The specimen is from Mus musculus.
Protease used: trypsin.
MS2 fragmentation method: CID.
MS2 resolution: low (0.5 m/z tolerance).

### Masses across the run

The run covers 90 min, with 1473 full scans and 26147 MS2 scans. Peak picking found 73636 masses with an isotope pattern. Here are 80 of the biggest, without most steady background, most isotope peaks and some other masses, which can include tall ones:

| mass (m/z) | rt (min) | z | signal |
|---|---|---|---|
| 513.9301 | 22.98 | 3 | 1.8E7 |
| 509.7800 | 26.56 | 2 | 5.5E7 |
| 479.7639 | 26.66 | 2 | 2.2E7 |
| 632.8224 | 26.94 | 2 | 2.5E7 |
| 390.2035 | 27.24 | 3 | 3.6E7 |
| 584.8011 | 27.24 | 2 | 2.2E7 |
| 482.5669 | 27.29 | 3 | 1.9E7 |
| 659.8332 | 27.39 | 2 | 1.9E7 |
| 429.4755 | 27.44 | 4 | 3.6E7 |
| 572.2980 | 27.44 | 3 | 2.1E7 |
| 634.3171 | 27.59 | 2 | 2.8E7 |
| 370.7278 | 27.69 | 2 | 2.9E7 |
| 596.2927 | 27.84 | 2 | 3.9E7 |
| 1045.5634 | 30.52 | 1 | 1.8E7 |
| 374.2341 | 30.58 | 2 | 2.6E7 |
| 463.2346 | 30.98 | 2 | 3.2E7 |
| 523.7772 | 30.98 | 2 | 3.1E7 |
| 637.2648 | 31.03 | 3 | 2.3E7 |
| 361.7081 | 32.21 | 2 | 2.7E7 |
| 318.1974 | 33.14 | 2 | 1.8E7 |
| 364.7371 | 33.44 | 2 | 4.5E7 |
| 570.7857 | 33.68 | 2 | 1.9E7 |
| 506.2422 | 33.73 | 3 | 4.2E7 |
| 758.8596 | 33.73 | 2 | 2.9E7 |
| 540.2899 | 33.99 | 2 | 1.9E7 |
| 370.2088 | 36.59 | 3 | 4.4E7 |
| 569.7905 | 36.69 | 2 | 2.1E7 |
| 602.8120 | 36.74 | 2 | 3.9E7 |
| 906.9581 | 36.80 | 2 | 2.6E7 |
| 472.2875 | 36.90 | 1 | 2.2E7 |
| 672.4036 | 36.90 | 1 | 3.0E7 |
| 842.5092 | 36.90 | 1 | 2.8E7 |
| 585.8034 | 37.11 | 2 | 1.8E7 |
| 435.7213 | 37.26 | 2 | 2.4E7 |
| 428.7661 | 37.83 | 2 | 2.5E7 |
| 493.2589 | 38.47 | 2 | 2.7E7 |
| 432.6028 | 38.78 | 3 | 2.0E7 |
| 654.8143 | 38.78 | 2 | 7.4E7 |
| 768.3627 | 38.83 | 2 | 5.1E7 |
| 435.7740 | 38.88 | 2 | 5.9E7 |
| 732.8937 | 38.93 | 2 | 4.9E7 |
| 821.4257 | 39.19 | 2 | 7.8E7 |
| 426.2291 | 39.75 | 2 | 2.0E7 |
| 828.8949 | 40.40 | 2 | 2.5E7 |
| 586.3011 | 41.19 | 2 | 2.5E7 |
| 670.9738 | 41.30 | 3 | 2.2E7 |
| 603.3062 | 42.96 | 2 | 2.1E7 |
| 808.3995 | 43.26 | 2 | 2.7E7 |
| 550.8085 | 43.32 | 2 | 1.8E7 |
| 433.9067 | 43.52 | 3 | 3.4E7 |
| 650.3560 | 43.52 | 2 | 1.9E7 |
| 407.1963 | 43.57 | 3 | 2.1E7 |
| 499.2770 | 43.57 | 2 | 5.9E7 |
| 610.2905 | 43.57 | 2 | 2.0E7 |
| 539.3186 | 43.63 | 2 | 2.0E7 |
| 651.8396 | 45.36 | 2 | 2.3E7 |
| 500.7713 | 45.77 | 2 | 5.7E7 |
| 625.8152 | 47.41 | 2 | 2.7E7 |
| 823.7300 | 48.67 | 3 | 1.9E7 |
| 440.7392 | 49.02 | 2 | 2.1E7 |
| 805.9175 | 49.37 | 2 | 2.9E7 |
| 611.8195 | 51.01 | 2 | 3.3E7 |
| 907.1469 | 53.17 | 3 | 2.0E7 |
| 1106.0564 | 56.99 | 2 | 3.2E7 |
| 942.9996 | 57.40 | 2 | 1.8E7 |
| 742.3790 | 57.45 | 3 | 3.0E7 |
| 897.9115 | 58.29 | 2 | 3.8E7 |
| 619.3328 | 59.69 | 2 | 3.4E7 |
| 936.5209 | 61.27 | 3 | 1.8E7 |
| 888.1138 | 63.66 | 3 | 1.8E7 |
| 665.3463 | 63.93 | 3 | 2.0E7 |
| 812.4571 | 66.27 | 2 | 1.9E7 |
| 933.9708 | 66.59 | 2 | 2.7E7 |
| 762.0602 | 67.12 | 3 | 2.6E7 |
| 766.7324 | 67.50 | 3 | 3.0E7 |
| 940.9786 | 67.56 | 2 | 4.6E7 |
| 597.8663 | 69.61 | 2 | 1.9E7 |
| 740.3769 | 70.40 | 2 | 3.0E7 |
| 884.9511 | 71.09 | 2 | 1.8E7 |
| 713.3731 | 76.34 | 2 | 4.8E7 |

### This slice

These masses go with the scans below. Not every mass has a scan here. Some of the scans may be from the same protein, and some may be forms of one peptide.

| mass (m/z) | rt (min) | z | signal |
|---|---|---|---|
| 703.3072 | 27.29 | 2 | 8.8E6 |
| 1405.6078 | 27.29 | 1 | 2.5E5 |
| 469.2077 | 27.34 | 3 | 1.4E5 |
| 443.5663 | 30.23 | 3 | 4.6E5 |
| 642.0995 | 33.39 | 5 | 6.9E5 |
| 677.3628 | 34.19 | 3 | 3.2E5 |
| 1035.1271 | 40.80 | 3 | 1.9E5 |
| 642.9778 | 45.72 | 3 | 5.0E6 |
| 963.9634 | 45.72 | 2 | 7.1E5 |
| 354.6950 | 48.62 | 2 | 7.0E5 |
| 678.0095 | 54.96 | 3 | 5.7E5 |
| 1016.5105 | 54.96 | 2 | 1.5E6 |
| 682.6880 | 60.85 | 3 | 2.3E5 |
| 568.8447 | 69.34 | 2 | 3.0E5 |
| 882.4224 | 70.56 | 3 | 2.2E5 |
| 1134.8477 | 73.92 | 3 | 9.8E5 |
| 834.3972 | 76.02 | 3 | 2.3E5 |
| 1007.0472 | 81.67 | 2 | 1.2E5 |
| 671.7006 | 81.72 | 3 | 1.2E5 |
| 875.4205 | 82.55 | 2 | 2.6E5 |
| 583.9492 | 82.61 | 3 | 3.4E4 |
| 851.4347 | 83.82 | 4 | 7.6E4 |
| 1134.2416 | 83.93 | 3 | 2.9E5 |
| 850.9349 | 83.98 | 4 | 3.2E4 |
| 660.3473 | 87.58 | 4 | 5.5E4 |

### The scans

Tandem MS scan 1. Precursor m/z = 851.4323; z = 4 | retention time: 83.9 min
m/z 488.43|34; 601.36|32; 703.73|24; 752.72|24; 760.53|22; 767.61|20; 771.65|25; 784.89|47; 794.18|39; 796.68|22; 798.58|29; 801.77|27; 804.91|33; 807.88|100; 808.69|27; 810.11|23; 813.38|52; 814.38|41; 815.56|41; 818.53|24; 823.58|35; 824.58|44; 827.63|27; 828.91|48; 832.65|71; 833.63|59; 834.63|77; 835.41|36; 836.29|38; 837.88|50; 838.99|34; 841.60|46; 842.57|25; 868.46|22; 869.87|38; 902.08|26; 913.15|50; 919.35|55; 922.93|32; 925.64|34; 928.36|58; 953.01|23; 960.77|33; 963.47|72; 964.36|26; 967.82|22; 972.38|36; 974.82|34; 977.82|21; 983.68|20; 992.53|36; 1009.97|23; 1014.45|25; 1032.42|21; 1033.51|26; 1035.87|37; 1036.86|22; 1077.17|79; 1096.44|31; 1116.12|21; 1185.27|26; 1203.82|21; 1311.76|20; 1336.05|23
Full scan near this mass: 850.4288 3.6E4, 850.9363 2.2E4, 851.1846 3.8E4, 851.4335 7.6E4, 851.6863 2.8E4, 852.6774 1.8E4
Call: SLEQYDQVPDGVSGTSLPDLATLN(+0.98)EGILLAER selected as M+1 (0.60); SLEQYDQVPDGVSGTSLPDLATLNEGILLAER selected as M+2 (0.15); SLEQYDQ(+0.98)VPDGVSGTSLPDLATLNEGILLAER selected as M+1 (0.05)
Assigned peaks for the leading candidate: y4 488.43, y5 601.36, y7 771.65, b16-H2O 2+ 823.58, b16 2+ 832.65, y16 2+ 869.87, b8 963.47, y19-H2O 2+ 983.68, y19 2+ 992.53, a9 1032.42, y20 2+ 1035.87, b23-H2O 2+ 1185.27

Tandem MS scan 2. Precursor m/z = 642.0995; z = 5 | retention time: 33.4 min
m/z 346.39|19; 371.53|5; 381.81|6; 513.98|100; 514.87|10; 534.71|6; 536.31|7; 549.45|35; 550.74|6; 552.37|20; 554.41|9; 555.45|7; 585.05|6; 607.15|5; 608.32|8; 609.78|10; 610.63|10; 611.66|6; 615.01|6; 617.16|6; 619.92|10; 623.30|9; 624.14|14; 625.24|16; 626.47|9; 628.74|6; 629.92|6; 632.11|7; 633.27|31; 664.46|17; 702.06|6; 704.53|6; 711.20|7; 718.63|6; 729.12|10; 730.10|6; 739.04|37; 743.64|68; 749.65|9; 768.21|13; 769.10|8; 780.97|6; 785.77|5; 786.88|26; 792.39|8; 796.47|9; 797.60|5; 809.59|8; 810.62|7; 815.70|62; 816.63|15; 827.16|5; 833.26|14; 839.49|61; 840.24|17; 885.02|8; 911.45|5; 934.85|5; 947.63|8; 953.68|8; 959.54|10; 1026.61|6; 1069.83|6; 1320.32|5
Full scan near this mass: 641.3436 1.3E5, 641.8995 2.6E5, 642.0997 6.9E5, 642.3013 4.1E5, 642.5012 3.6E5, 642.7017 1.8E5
Call: HVMSVHASGDASHTARDEVDAAESTPTDRR selected as M+1 (0.35)
Assigned peaks: b6 2+ 346.39, b7 2+ 381.81, b5-H2O 536.31, y10 2+ 552.37, b5 554.41, y11 2+ 609.78, y20 3+ 729.12, y23 3+ 815.70, y24 3+ 839.49, y25 3+ 885.02

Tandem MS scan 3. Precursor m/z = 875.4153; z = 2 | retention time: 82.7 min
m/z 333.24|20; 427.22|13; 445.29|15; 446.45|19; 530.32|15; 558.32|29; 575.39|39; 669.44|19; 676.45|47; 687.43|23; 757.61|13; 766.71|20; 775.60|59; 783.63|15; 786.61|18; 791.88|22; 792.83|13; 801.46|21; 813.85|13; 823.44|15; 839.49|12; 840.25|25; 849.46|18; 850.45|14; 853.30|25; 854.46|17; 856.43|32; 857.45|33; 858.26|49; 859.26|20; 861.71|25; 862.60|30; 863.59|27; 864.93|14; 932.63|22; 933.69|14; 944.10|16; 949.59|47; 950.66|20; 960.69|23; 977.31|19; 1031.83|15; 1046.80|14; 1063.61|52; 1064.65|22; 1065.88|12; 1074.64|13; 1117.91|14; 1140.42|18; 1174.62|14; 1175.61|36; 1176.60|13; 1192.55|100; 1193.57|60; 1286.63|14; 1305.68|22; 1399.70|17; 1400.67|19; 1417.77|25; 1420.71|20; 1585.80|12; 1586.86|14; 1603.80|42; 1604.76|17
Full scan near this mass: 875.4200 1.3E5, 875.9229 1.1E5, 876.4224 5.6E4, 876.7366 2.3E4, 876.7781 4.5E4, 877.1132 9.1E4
Call: SIEDIENSWTELWK (0.99)
Assigned peaks: y2 333.24, b4-H2O 427.22, b4 445.29, y3 446.45, a5 530.32, b5 558.32, y4 575.39, b6-H2O 669.44, y5 676.45, b6 687.43, y12 2+ 775.60, b7 801.46, y6 862.60, y7 949.59, y7 iso1 950.66, y8 1063.61, y8 iso1 1064.65, b9 1074.64, y9-H2O 1174.62, b10 1175.61, b10 iso1 1176.60, y9 1192.55, y9 iso1 1193.57, b11-H2O 1286.63, y10 1305.68, b12-H2O 1399.70, b12-NH3 1400.67, b12 1417.77, y11 1420.71, b13-H2O 1585.80, b13-NH3 1586.86, b13 1603.80, b13 iso1 1604.76

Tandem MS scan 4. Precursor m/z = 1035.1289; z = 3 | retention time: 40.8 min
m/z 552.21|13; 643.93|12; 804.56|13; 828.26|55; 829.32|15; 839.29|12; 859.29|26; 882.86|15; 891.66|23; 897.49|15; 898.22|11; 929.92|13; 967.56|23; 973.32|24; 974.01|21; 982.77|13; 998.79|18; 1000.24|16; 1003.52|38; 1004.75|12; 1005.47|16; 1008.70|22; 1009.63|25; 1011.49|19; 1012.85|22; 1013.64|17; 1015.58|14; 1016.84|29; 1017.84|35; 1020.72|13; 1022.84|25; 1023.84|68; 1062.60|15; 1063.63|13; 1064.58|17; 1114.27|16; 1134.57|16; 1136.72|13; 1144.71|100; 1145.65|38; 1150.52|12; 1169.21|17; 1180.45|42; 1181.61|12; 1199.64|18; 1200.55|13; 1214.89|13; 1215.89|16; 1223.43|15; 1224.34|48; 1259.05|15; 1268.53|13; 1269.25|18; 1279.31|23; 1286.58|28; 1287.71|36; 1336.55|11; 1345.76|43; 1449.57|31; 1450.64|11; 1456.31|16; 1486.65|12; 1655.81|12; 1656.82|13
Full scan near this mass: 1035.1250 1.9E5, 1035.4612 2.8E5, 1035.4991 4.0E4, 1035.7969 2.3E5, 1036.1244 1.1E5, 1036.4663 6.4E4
Call: GEEVDQSAPEQEQPATVSHEEEQASTIR, carrying a sodium ion in place of a proton (+21.982 Da) at an undetermined site (0.90)
Assigned peaks: y11 2+ 643.93, y7 804.56, y15 2+ 828.26, y17 2+ 967.56, y26 3+ 973.32, y9 1062.60, y20 2+ 1144.71, b21 2+ 1150.52, y21 2+ 1180.45, y10 1199.64, y10 iso1 1200.55, y22 2+ 1223.43, y11-H2O 1268.53, y11 1286.58, y23 2+ 1287.71, b13 1449.57, b13 iso1 1450.64, b27-H2O 2+ 1456.31, y13 1486.65

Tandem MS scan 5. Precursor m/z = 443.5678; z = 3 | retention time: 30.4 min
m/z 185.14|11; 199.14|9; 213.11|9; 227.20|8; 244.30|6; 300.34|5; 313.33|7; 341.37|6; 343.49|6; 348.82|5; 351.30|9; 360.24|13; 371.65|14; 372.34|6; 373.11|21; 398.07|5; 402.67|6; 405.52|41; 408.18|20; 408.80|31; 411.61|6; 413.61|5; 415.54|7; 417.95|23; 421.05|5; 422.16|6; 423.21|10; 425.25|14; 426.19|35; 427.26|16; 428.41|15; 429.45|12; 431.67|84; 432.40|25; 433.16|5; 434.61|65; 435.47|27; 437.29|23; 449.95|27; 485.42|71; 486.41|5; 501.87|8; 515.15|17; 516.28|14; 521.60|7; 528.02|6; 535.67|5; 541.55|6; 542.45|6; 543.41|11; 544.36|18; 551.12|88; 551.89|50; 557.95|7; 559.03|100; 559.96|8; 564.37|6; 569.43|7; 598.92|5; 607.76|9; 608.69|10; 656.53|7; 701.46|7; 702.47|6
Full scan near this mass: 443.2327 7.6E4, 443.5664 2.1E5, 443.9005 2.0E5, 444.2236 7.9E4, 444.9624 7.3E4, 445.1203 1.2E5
Call: DPFAPSSSAKPPK (0.98)
Assigned peaks: a2 185.14, b2 213.11, y2 244.30, b3 360.24, y11 3+ 373.11, y12 3+ 405.52, y9 2+ 449.95, y10 2+ 485.42, b11 2+ 543.41, y11 2+ 559.03, y12 2+ 607.76

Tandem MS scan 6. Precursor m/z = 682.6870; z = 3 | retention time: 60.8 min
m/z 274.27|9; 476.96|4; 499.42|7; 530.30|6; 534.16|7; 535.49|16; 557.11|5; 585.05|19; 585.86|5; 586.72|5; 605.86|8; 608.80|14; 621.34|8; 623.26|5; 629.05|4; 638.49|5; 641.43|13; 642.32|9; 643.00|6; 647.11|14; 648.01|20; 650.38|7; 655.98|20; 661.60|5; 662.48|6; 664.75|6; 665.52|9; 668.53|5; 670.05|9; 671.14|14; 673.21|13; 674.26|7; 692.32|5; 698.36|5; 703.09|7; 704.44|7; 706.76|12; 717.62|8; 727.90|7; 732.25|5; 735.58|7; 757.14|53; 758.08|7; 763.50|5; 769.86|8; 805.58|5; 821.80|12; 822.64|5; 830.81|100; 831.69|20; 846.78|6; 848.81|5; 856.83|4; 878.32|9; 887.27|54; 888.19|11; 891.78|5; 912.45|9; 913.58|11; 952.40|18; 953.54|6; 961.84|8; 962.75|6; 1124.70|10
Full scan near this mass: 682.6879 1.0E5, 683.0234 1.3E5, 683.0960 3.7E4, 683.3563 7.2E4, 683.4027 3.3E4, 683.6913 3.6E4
Call: SGEIFTQDVRPEQLLEGK (0.90)
Assigned peaks: b3 274.27, y9 2+ 535.49, y10 2+ 585.05, y12 2+ 706.76, y13 2+ 757.14, b7 763.50, y14 2+ 830.81, b8 or y15-H2O 2+ 878.32, y15 2+ 887.27, y8 913.58

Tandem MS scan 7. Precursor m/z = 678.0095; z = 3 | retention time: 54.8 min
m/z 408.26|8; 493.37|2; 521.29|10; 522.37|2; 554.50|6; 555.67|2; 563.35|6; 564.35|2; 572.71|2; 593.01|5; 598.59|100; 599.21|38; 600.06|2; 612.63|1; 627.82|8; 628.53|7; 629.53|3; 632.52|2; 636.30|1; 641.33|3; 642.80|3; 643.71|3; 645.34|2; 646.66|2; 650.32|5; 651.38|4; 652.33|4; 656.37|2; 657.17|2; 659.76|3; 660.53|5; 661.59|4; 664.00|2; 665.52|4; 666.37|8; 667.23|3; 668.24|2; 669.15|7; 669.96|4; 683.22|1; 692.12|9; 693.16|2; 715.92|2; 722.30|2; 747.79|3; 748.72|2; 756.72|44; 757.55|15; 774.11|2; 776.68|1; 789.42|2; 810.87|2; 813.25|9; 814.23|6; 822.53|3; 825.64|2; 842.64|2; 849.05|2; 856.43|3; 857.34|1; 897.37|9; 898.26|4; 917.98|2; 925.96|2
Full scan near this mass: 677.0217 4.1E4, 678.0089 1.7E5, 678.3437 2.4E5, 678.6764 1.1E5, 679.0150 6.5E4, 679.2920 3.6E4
Call: (-17.03)-QQPALEQFPEAAAHSTPVK (0.90)
Assigned peaks: b4 408.26, b5 521.29, b5 iso1 522.37, y11 2+ 554.50, y17 3+ 598.59, y12 2+ 627.82, y13 2+ 692.12, y14 2+ 756.72, y15 2+ 813.25, y17 2+ or a8 897.37

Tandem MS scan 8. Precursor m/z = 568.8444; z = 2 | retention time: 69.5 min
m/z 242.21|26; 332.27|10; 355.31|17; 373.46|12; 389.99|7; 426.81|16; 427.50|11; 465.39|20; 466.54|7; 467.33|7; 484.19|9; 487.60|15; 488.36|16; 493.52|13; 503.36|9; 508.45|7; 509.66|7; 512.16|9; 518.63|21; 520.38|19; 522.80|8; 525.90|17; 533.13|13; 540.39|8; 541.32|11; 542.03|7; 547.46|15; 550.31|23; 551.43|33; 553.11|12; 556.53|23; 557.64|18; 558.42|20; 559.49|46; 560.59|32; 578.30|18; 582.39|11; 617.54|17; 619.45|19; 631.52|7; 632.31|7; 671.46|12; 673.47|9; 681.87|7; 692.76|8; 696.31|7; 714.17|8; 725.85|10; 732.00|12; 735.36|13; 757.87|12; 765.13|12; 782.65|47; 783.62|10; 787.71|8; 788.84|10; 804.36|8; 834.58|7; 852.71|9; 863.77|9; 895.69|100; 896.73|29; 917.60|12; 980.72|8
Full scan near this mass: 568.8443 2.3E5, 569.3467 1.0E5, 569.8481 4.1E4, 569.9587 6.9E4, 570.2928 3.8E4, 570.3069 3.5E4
Call: LQLYVFVVR (0.99)
Assigned peaks: b2 242.21, b3 355.31, y3 373.46, y4-NH3 503.36, y4 520.38, p-H2O 2+ 559.49, b5 617.54, y5 619.45, y6 782.65, y6 iso1 783.62, y7 895.69, y7 iso1 896.73

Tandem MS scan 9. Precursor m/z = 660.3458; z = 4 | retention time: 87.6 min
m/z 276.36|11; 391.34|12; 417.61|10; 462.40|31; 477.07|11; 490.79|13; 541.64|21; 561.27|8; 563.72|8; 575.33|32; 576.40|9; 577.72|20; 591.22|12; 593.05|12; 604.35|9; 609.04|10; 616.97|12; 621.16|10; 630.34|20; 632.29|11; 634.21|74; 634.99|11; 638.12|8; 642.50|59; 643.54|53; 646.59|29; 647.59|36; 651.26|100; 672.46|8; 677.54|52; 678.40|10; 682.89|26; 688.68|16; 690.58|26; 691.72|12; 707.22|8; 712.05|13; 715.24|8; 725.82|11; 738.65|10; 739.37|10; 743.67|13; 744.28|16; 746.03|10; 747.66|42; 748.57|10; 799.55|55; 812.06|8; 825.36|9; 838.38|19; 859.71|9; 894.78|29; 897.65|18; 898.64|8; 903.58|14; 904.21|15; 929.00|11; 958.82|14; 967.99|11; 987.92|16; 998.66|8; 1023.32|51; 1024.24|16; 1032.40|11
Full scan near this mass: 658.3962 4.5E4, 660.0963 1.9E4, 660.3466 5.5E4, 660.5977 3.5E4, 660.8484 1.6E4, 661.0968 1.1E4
Call: EIFMHSGLTQN(+0.98)LLAHIWALADTR (0.50); EIFMHSGLTQNLLAHIWALADTR selected as M+1 (0.30); EIFMHSGLTQ(+0.98)NLLAHIWALADTR (0.15)
Assigned peaks for the leading candidate: y2 276.36, y3 391.34, y4 462.40, y5 575.33, y5 iso1 576.40, b11 2+ or a5 630.34, y11 2+ 634.21, y6 646.59, y12 2+ 690.58, b13 2+ 743.67, y21 3+ 799.55, y14 2+ 812.06, b8-H2O 897.65, b8-H2O iso1 898.64, b16 2+ 904.21, b9-H2O 998.66

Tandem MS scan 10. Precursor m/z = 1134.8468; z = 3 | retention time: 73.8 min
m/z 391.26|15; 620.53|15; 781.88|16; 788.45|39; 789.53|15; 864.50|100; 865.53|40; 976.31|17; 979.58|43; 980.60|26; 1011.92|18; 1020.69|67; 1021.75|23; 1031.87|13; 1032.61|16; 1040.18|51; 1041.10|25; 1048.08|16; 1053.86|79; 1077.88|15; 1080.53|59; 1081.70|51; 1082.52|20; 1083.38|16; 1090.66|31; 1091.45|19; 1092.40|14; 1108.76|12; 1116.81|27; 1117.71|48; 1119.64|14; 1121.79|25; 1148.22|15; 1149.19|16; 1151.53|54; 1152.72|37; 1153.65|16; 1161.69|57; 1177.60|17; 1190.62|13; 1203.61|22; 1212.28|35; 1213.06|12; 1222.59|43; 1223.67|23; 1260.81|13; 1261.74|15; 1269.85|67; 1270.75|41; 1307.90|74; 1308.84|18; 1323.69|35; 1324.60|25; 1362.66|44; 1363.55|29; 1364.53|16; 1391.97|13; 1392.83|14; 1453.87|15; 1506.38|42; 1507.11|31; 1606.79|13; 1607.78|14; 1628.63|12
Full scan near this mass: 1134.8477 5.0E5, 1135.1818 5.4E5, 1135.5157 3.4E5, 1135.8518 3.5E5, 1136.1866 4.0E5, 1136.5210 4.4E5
Call: GADPFKGDPFQSDPFSEQQTAATDPFGGDPFK selected as M+1 (0.80); GADPFKGDPFQ(+0.98)SDPFSEQQTAATDPFGGDPFK (0.05)
Assigned peaks for the leading candidate: y3 391.26, b8 788.45, b8 iso1 789.53, y8 864.50, y8 iso1 865.53, b18 2+ 976.31, y9 979.58, y9 iso1 980.60, y19 2+ 1020.69, b10 1032.61, b19 2+ 1040.18, y29 3+ 1053.86, y20 2+ 1077.88, y10 1080.53, y10 iso1 1081.70, b20 2+ 1090.66, y21 2+ 1121.79, y11 1151.53, y11 iso1 1152.72, b22 2+ 1161.69, b23 2+ 1212.28, y12 1222.59, y12 iso1 1223.67, b24-H2O 2+ 1260.81, b24 2+ 1269.85, y24 2+ 1307.90, y13 1323.69, y13 iso1 1324.60, b13 1362.66, b13 iso1 1363.55, b26 2+ 1391.97, b29 2+ 1506.38, b15 1606.79, b15 iso1 1607.78

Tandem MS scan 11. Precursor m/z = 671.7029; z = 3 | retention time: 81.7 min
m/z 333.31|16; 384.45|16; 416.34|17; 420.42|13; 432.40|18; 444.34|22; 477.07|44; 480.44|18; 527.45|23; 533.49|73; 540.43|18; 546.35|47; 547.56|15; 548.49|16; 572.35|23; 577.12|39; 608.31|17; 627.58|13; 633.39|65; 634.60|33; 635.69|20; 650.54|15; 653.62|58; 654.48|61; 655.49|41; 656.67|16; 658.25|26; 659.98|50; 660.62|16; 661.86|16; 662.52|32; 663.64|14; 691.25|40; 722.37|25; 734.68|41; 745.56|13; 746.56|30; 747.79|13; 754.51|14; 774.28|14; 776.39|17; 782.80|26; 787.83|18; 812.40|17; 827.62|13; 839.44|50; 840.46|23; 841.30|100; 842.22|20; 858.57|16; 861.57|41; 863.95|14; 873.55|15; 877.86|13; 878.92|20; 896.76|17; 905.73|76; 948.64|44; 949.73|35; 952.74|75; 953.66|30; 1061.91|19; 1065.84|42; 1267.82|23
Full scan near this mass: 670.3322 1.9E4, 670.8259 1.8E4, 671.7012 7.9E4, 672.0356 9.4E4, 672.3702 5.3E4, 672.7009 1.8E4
Call: LQN(+0.98)GLQALLISDLSNVEGK (0.85); LQ(+0.98)NGLQALLISDLSNVEGK (0.10)
Assigned peaks for the leading candidate: y3 333.31, y4 432.40, b9 2+ 477.07, b5 527.45, b10 2+ 533.49, y5 546.35, b11 2+ 577.12, y6 633.39, b13 2+ 691.25, b14 2+ 734.68, y7 746.56, b15-H2O 2+ 782.80, b8 839.44, b8 iso1 840.46, b16 2+ 841.30, y8 861.57, b17-H2O 2+ 896.76, b17 2+ 905.73, y9 948.64, b9 952.74, b9 iso1 953.66, b10 1065.84, b12 1267.82

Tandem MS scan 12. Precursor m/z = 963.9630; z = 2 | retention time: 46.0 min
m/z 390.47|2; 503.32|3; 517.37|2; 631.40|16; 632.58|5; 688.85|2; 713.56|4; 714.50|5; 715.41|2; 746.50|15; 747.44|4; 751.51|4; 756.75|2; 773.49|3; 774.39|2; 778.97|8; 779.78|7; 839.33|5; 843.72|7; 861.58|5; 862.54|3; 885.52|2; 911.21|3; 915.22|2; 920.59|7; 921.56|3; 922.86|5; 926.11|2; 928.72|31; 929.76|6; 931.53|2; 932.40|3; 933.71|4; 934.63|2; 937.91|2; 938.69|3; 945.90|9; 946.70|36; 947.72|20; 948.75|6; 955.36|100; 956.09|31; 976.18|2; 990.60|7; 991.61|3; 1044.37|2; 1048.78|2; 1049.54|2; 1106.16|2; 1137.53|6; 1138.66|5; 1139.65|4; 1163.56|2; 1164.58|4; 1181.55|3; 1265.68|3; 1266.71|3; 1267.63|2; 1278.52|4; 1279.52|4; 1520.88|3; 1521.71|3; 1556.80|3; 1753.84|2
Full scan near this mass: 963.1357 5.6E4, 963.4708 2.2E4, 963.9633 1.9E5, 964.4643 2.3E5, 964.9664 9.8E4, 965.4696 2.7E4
Call: QLEYQQFEDDKLSQR (0.99)
Assigned peaks: y3 390.47, y4 503.32, b4-NH3 517.37, y5 631.40, y5 iso1 632.58, y6 746.50, y6 iso1 747.44, b6-NH3 773.49, y12 2+ 778.97, y7 861.58, y7 iso1 862.54, b7-NH3 920.59, b7-NH3 iso1 921.56, p-H2O 2+ 955.36, y8 990.60, y8 iso1 991.61, b8-NH3 1049.54, y9 1137.53, y9 iso1 1138.66, b9-H2O 1163.56, b9-NH3 1164.58, b9 1181.55, y10 1265.68, y10 iso1 1266.71, b10-H2O 1278.52, b12-NH3 1520.88, b12-NH3 iso1 1521.71, y12 1556.80

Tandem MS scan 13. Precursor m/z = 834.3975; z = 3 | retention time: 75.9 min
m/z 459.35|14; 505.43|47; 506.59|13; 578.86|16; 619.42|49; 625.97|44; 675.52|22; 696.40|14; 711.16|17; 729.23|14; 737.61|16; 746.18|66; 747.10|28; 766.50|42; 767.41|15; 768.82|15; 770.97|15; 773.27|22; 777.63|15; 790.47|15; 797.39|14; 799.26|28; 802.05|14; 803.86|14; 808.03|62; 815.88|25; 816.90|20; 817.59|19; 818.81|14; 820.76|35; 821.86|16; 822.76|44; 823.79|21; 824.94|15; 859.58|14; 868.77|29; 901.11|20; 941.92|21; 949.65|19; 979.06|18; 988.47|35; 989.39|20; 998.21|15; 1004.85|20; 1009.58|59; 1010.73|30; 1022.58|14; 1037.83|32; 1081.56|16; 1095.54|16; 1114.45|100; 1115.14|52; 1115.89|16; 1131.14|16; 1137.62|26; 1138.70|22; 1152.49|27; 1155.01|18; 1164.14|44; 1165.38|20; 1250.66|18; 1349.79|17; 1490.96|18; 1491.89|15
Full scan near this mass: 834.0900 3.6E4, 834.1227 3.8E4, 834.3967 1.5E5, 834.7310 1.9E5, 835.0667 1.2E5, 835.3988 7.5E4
Call: FQAFLN(+0.98)GETQIVADEAFC(+57.02)NAVR (0.75); FQ(+0.98)AFLNGETQIVADEAFC(+57.02)NAVR (0.05)
Assigned peaks for the leading candidate: y4 459.35, b9 2+ 505.43, y5 619.42, b11 2+ 625.97, b12 2+ 675.52, b13 2+ 711.16, y6 766.50, y6 iso1 767.41, b14 2+ 768.82, y14 2+ 797.39, b16-H2O 2+ 859.58, b16 2+ 868.77, y18 2+ 1004.85, b9 1009.58, b9 iso1 1010.73, y9 1081.56, b20 2+ 1114.45, b10 1137.62, b10 iso1 1138.70, y10 1152.49, b21 2+ 1164.14, b11 1250.66, b12 1349.79

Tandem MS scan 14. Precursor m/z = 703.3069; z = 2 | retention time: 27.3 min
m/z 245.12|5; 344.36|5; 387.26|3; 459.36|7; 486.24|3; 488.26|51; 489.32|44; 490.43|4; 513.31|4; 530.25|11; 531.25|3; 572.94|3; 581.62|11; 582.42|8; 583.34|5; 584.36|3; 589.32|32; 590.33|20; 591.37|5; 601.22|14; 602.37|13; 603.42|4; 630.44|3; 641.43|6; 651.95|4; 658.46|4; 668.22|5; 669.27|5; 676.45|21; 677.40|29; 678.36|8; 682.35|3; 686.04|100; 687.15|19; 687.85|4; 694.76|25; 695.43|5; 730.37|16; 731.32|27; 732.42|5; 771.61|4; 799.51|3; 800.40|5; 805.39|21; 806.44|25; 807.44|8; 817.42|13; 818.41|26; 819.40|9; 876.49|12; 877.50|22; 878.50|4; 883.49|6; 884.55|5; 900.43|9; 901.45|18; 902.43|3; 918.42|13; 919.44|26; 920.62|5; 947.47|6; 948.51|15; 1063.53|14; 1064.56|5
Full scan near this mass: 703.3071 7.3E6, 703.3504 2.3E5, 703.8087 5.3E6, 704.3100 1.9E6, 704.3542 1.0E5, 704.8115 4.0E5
Call: DEVDAAESTPTDR (0.99)
Assigned peaks: b2 245.12, b4 459.36, y4 488.26, b5 530.25, b5 iso1 531.25, y11 2+ 581.62, y5 589.32, b6 601.22, y6 676.45, b7 730.37, y7 805.39, b8 817.42, y8 876.49, b9-H2O 900.43, b9 918.42, y9 947.47

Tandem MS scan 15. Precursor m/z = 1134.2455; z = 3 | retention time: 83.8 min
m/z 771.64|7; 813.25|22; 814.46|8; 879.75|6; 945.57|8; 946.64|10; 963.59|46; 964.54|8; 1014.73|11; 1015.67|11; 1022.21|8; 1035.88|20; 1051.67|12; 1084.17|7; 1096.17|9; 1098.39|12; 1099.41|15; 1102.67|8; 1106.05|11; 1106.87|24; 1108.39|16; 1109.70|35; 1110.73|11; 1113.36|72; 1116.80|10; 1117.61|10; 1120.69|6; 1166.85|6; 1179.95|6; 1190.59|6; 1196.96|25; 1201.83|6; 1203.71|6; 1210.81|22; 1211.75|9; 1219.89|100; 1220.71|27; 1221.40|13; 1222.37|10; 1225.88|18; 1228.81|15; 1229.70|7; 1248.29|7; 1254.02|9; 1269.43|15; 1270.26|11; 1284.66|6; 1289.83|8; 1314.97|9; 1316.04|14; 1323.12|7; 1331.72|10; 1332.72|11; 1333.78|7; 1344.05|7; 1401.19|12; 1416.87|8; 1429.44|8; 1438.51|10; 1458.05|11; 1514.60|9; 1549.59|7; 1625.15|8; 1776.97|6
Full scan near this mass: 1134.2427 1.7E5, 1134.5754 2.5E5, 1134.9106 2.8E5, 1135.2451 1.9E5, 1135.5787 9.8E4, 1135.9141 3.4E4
Call: SLEQYDQVPDGVSGTSLPDLATLNEGILLAER (0.90)
Assigned peaks: y7 771.64, y15 2+ 813.25, b8-H2O 945.57, b8 or y18 2+ 963.59, y9 1014.73, y20 2+ 1035.88, b20 2+ 1051.67, y10-H2O 1109.70, y10-H2O iso1 1110.73, y22 2+ 1113.36, y11-H2O or y24-H2O 2+ 1210.81, y24 2+ 1219.89, y11 1228.81, y11 iso1 1229.70, y25 2+ 1269.43, b25 2+ 1316.04, b12 1331.72, b30 2+ 1549.59, y15 1625.15, b17 1776.97

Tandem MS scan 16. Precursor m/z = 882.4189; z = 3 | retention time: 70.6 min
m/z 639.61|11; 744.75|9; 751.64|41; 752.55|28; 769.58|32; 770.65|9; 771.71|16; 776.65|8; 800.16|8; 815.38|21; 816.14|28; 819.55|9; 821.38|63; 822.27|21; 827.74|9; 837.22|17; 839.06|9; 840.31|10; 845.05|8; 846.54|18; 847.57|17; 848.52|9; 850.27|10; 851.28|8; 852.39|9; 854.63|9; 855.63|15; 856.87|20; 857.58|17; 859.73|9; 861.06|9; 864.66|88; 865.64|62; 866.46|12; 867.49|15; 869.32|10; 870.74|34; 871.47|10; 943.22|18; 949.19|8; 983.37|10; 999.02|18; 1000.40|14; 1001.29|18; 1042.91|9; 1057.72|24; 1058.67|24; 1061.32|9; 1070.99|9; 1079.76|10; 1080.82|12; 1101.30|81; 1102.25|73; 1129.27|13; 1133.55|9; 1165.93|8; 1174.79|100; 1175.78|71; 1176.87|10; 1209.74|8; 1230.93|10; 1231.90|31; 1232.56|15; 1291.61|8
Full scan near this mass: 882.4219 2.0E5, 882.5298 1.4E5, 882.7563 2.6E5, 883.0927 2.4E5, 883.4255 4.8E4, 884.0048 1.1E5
Call: ALLFSNNSQELHPDPFQ(+0.98)AEDPFK (0.65); ALLFSNN(+0.98)SQELHPDPFQAEDPFK (0.15); ALLFSNNSQ(+0.98)ELHPDPFQAEDPFK (0.05)
Assigned peaks for the leading candidate: y13 2+ 771.71, y21 3+ 821.38, y17 2+ 1000.40, y18 2+ 1057.72, y19 2+ 1101.30, y20 2+ 1174.79, y11 1291.61

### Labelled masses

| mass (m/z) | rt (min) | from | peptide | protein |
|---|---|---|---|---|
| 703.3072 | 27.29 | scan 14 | DEVDAAESTPTDR | Epb41l3 |
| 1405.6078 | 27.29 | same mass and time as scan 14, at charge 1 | DEVDAAESTPTDR | Epb41l3 |
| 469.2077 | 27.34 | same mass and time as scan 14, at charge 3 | DEVDAAESTPTDR | Epb41l3 |
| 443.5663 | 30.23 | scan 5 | DPFAPSSSAKPPK | Eps15l1 |
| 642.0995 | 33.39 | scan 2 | HVMSVHASGDASHTARDEVDAAESTPTDRR selected as M+1 (only a guess) | Epb41l3, if the peptide is right |
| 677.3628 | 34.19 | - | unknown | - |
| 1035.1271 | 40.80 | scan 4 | GEEVDQSAPEQEQPATVSHEEEQASTIR + a sodium ion in place of a proton (+21.982 Da) (site open) | Epb41l3 |
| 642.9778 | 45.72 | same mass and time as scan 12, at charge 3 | QLEYQQFEDDKLSQR | Epb41l3 |
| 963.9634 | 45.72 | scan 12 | QLEYQQFEDDKLSQR | Epb41l3 |
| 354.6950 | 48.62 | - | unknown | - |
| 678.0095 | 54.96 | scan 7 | (-17.03)-QQPALEQFPEAAAHSTPVK | Epb41l3 |
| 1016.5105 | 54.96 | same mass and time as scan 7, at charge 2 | (-17.03)-QQPALEQFPEAAAHSTPVK | Epb41l3 |
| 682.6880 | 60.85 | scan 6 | SGEIFTQDVRPEQLLEGK | Caskin2 |
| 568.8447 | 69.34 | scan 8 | LQLYVFVVR | Cadps2 |
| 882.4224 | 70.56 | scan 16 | ALLFSNNSQELHPDPFQ(+0.98)AEDPFK (uncertain) | Eps15l1, if the peptide is right |
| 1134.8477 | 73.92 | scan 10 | GADPFKGDPFQSDPFSEQQTAATDPFGGDPFK selected as M+1 (uncertain) | Eps15l1 |
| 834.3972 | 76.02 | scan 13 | FQAFLN(+0.98)GETQIVADEAFC(+57.02)NAVR (uncertain) | Cadps2, if the peptide is right |
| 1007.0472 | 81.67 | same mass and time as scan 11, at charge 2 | LQN(+0.98)GLQALLISDLSNVEGK (site uncertain) | Nrdc |
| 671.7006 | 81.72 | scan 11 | LQN(+0.98)GLQALLISDLSNVEGK (site uncertain) | Nrdc |
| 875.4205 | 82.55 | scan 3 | SIEDIENSWTELWK | Nrdc |
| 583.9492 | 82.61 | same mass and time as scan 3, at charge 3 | SIEDIENSWTELWK | Nrdc |
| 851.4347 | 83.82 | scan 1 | SLEQYDQVPDGVSGTSLPDLATLN(+0.98)EGILLAER selected as M+1 (uncertain) | Eps15l1 |
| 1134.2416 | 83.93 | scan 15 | SLEQYDQVPDGVSGTSLPDLATLNEGILLAER | Eps15l1 |
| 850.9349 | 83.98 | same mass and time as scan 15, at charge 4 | SLEQYDQVPDGVSGTSLPDLATLNEGILLAER | Eps15l1 |
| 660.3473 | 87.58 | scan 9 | EIFMHSGLTQN(+0.98)LLAHIWALADTR (modification uncertain) | Eps15l1 |

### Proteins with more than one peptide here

- Scans 1, 5, 9, 10 and 15: 4 peptides of Epidermal growth factor receptor substrate 15-like 1 (Eps15l1, Q60902). These scans cover residues 299-321, 558-589, 631-662 and 837-849 of its 907 residues. Scan 16 may belong here too.
- Scans 3 and 11: 2 peptides of Nardilysin (Nrdc, Q8BHG1). These scans cover residues 115-133 and 643-656 of its 1161 residues.
- Scans 4, 7, 12 and 14: 4 peptides of Band 4.1-like protein 3 (Epb41l3, Q9WV92). These scans cover residues 49-67, 84-98, 717-729 and 750-777 of its 929 residues. Scan 2 may belong here too.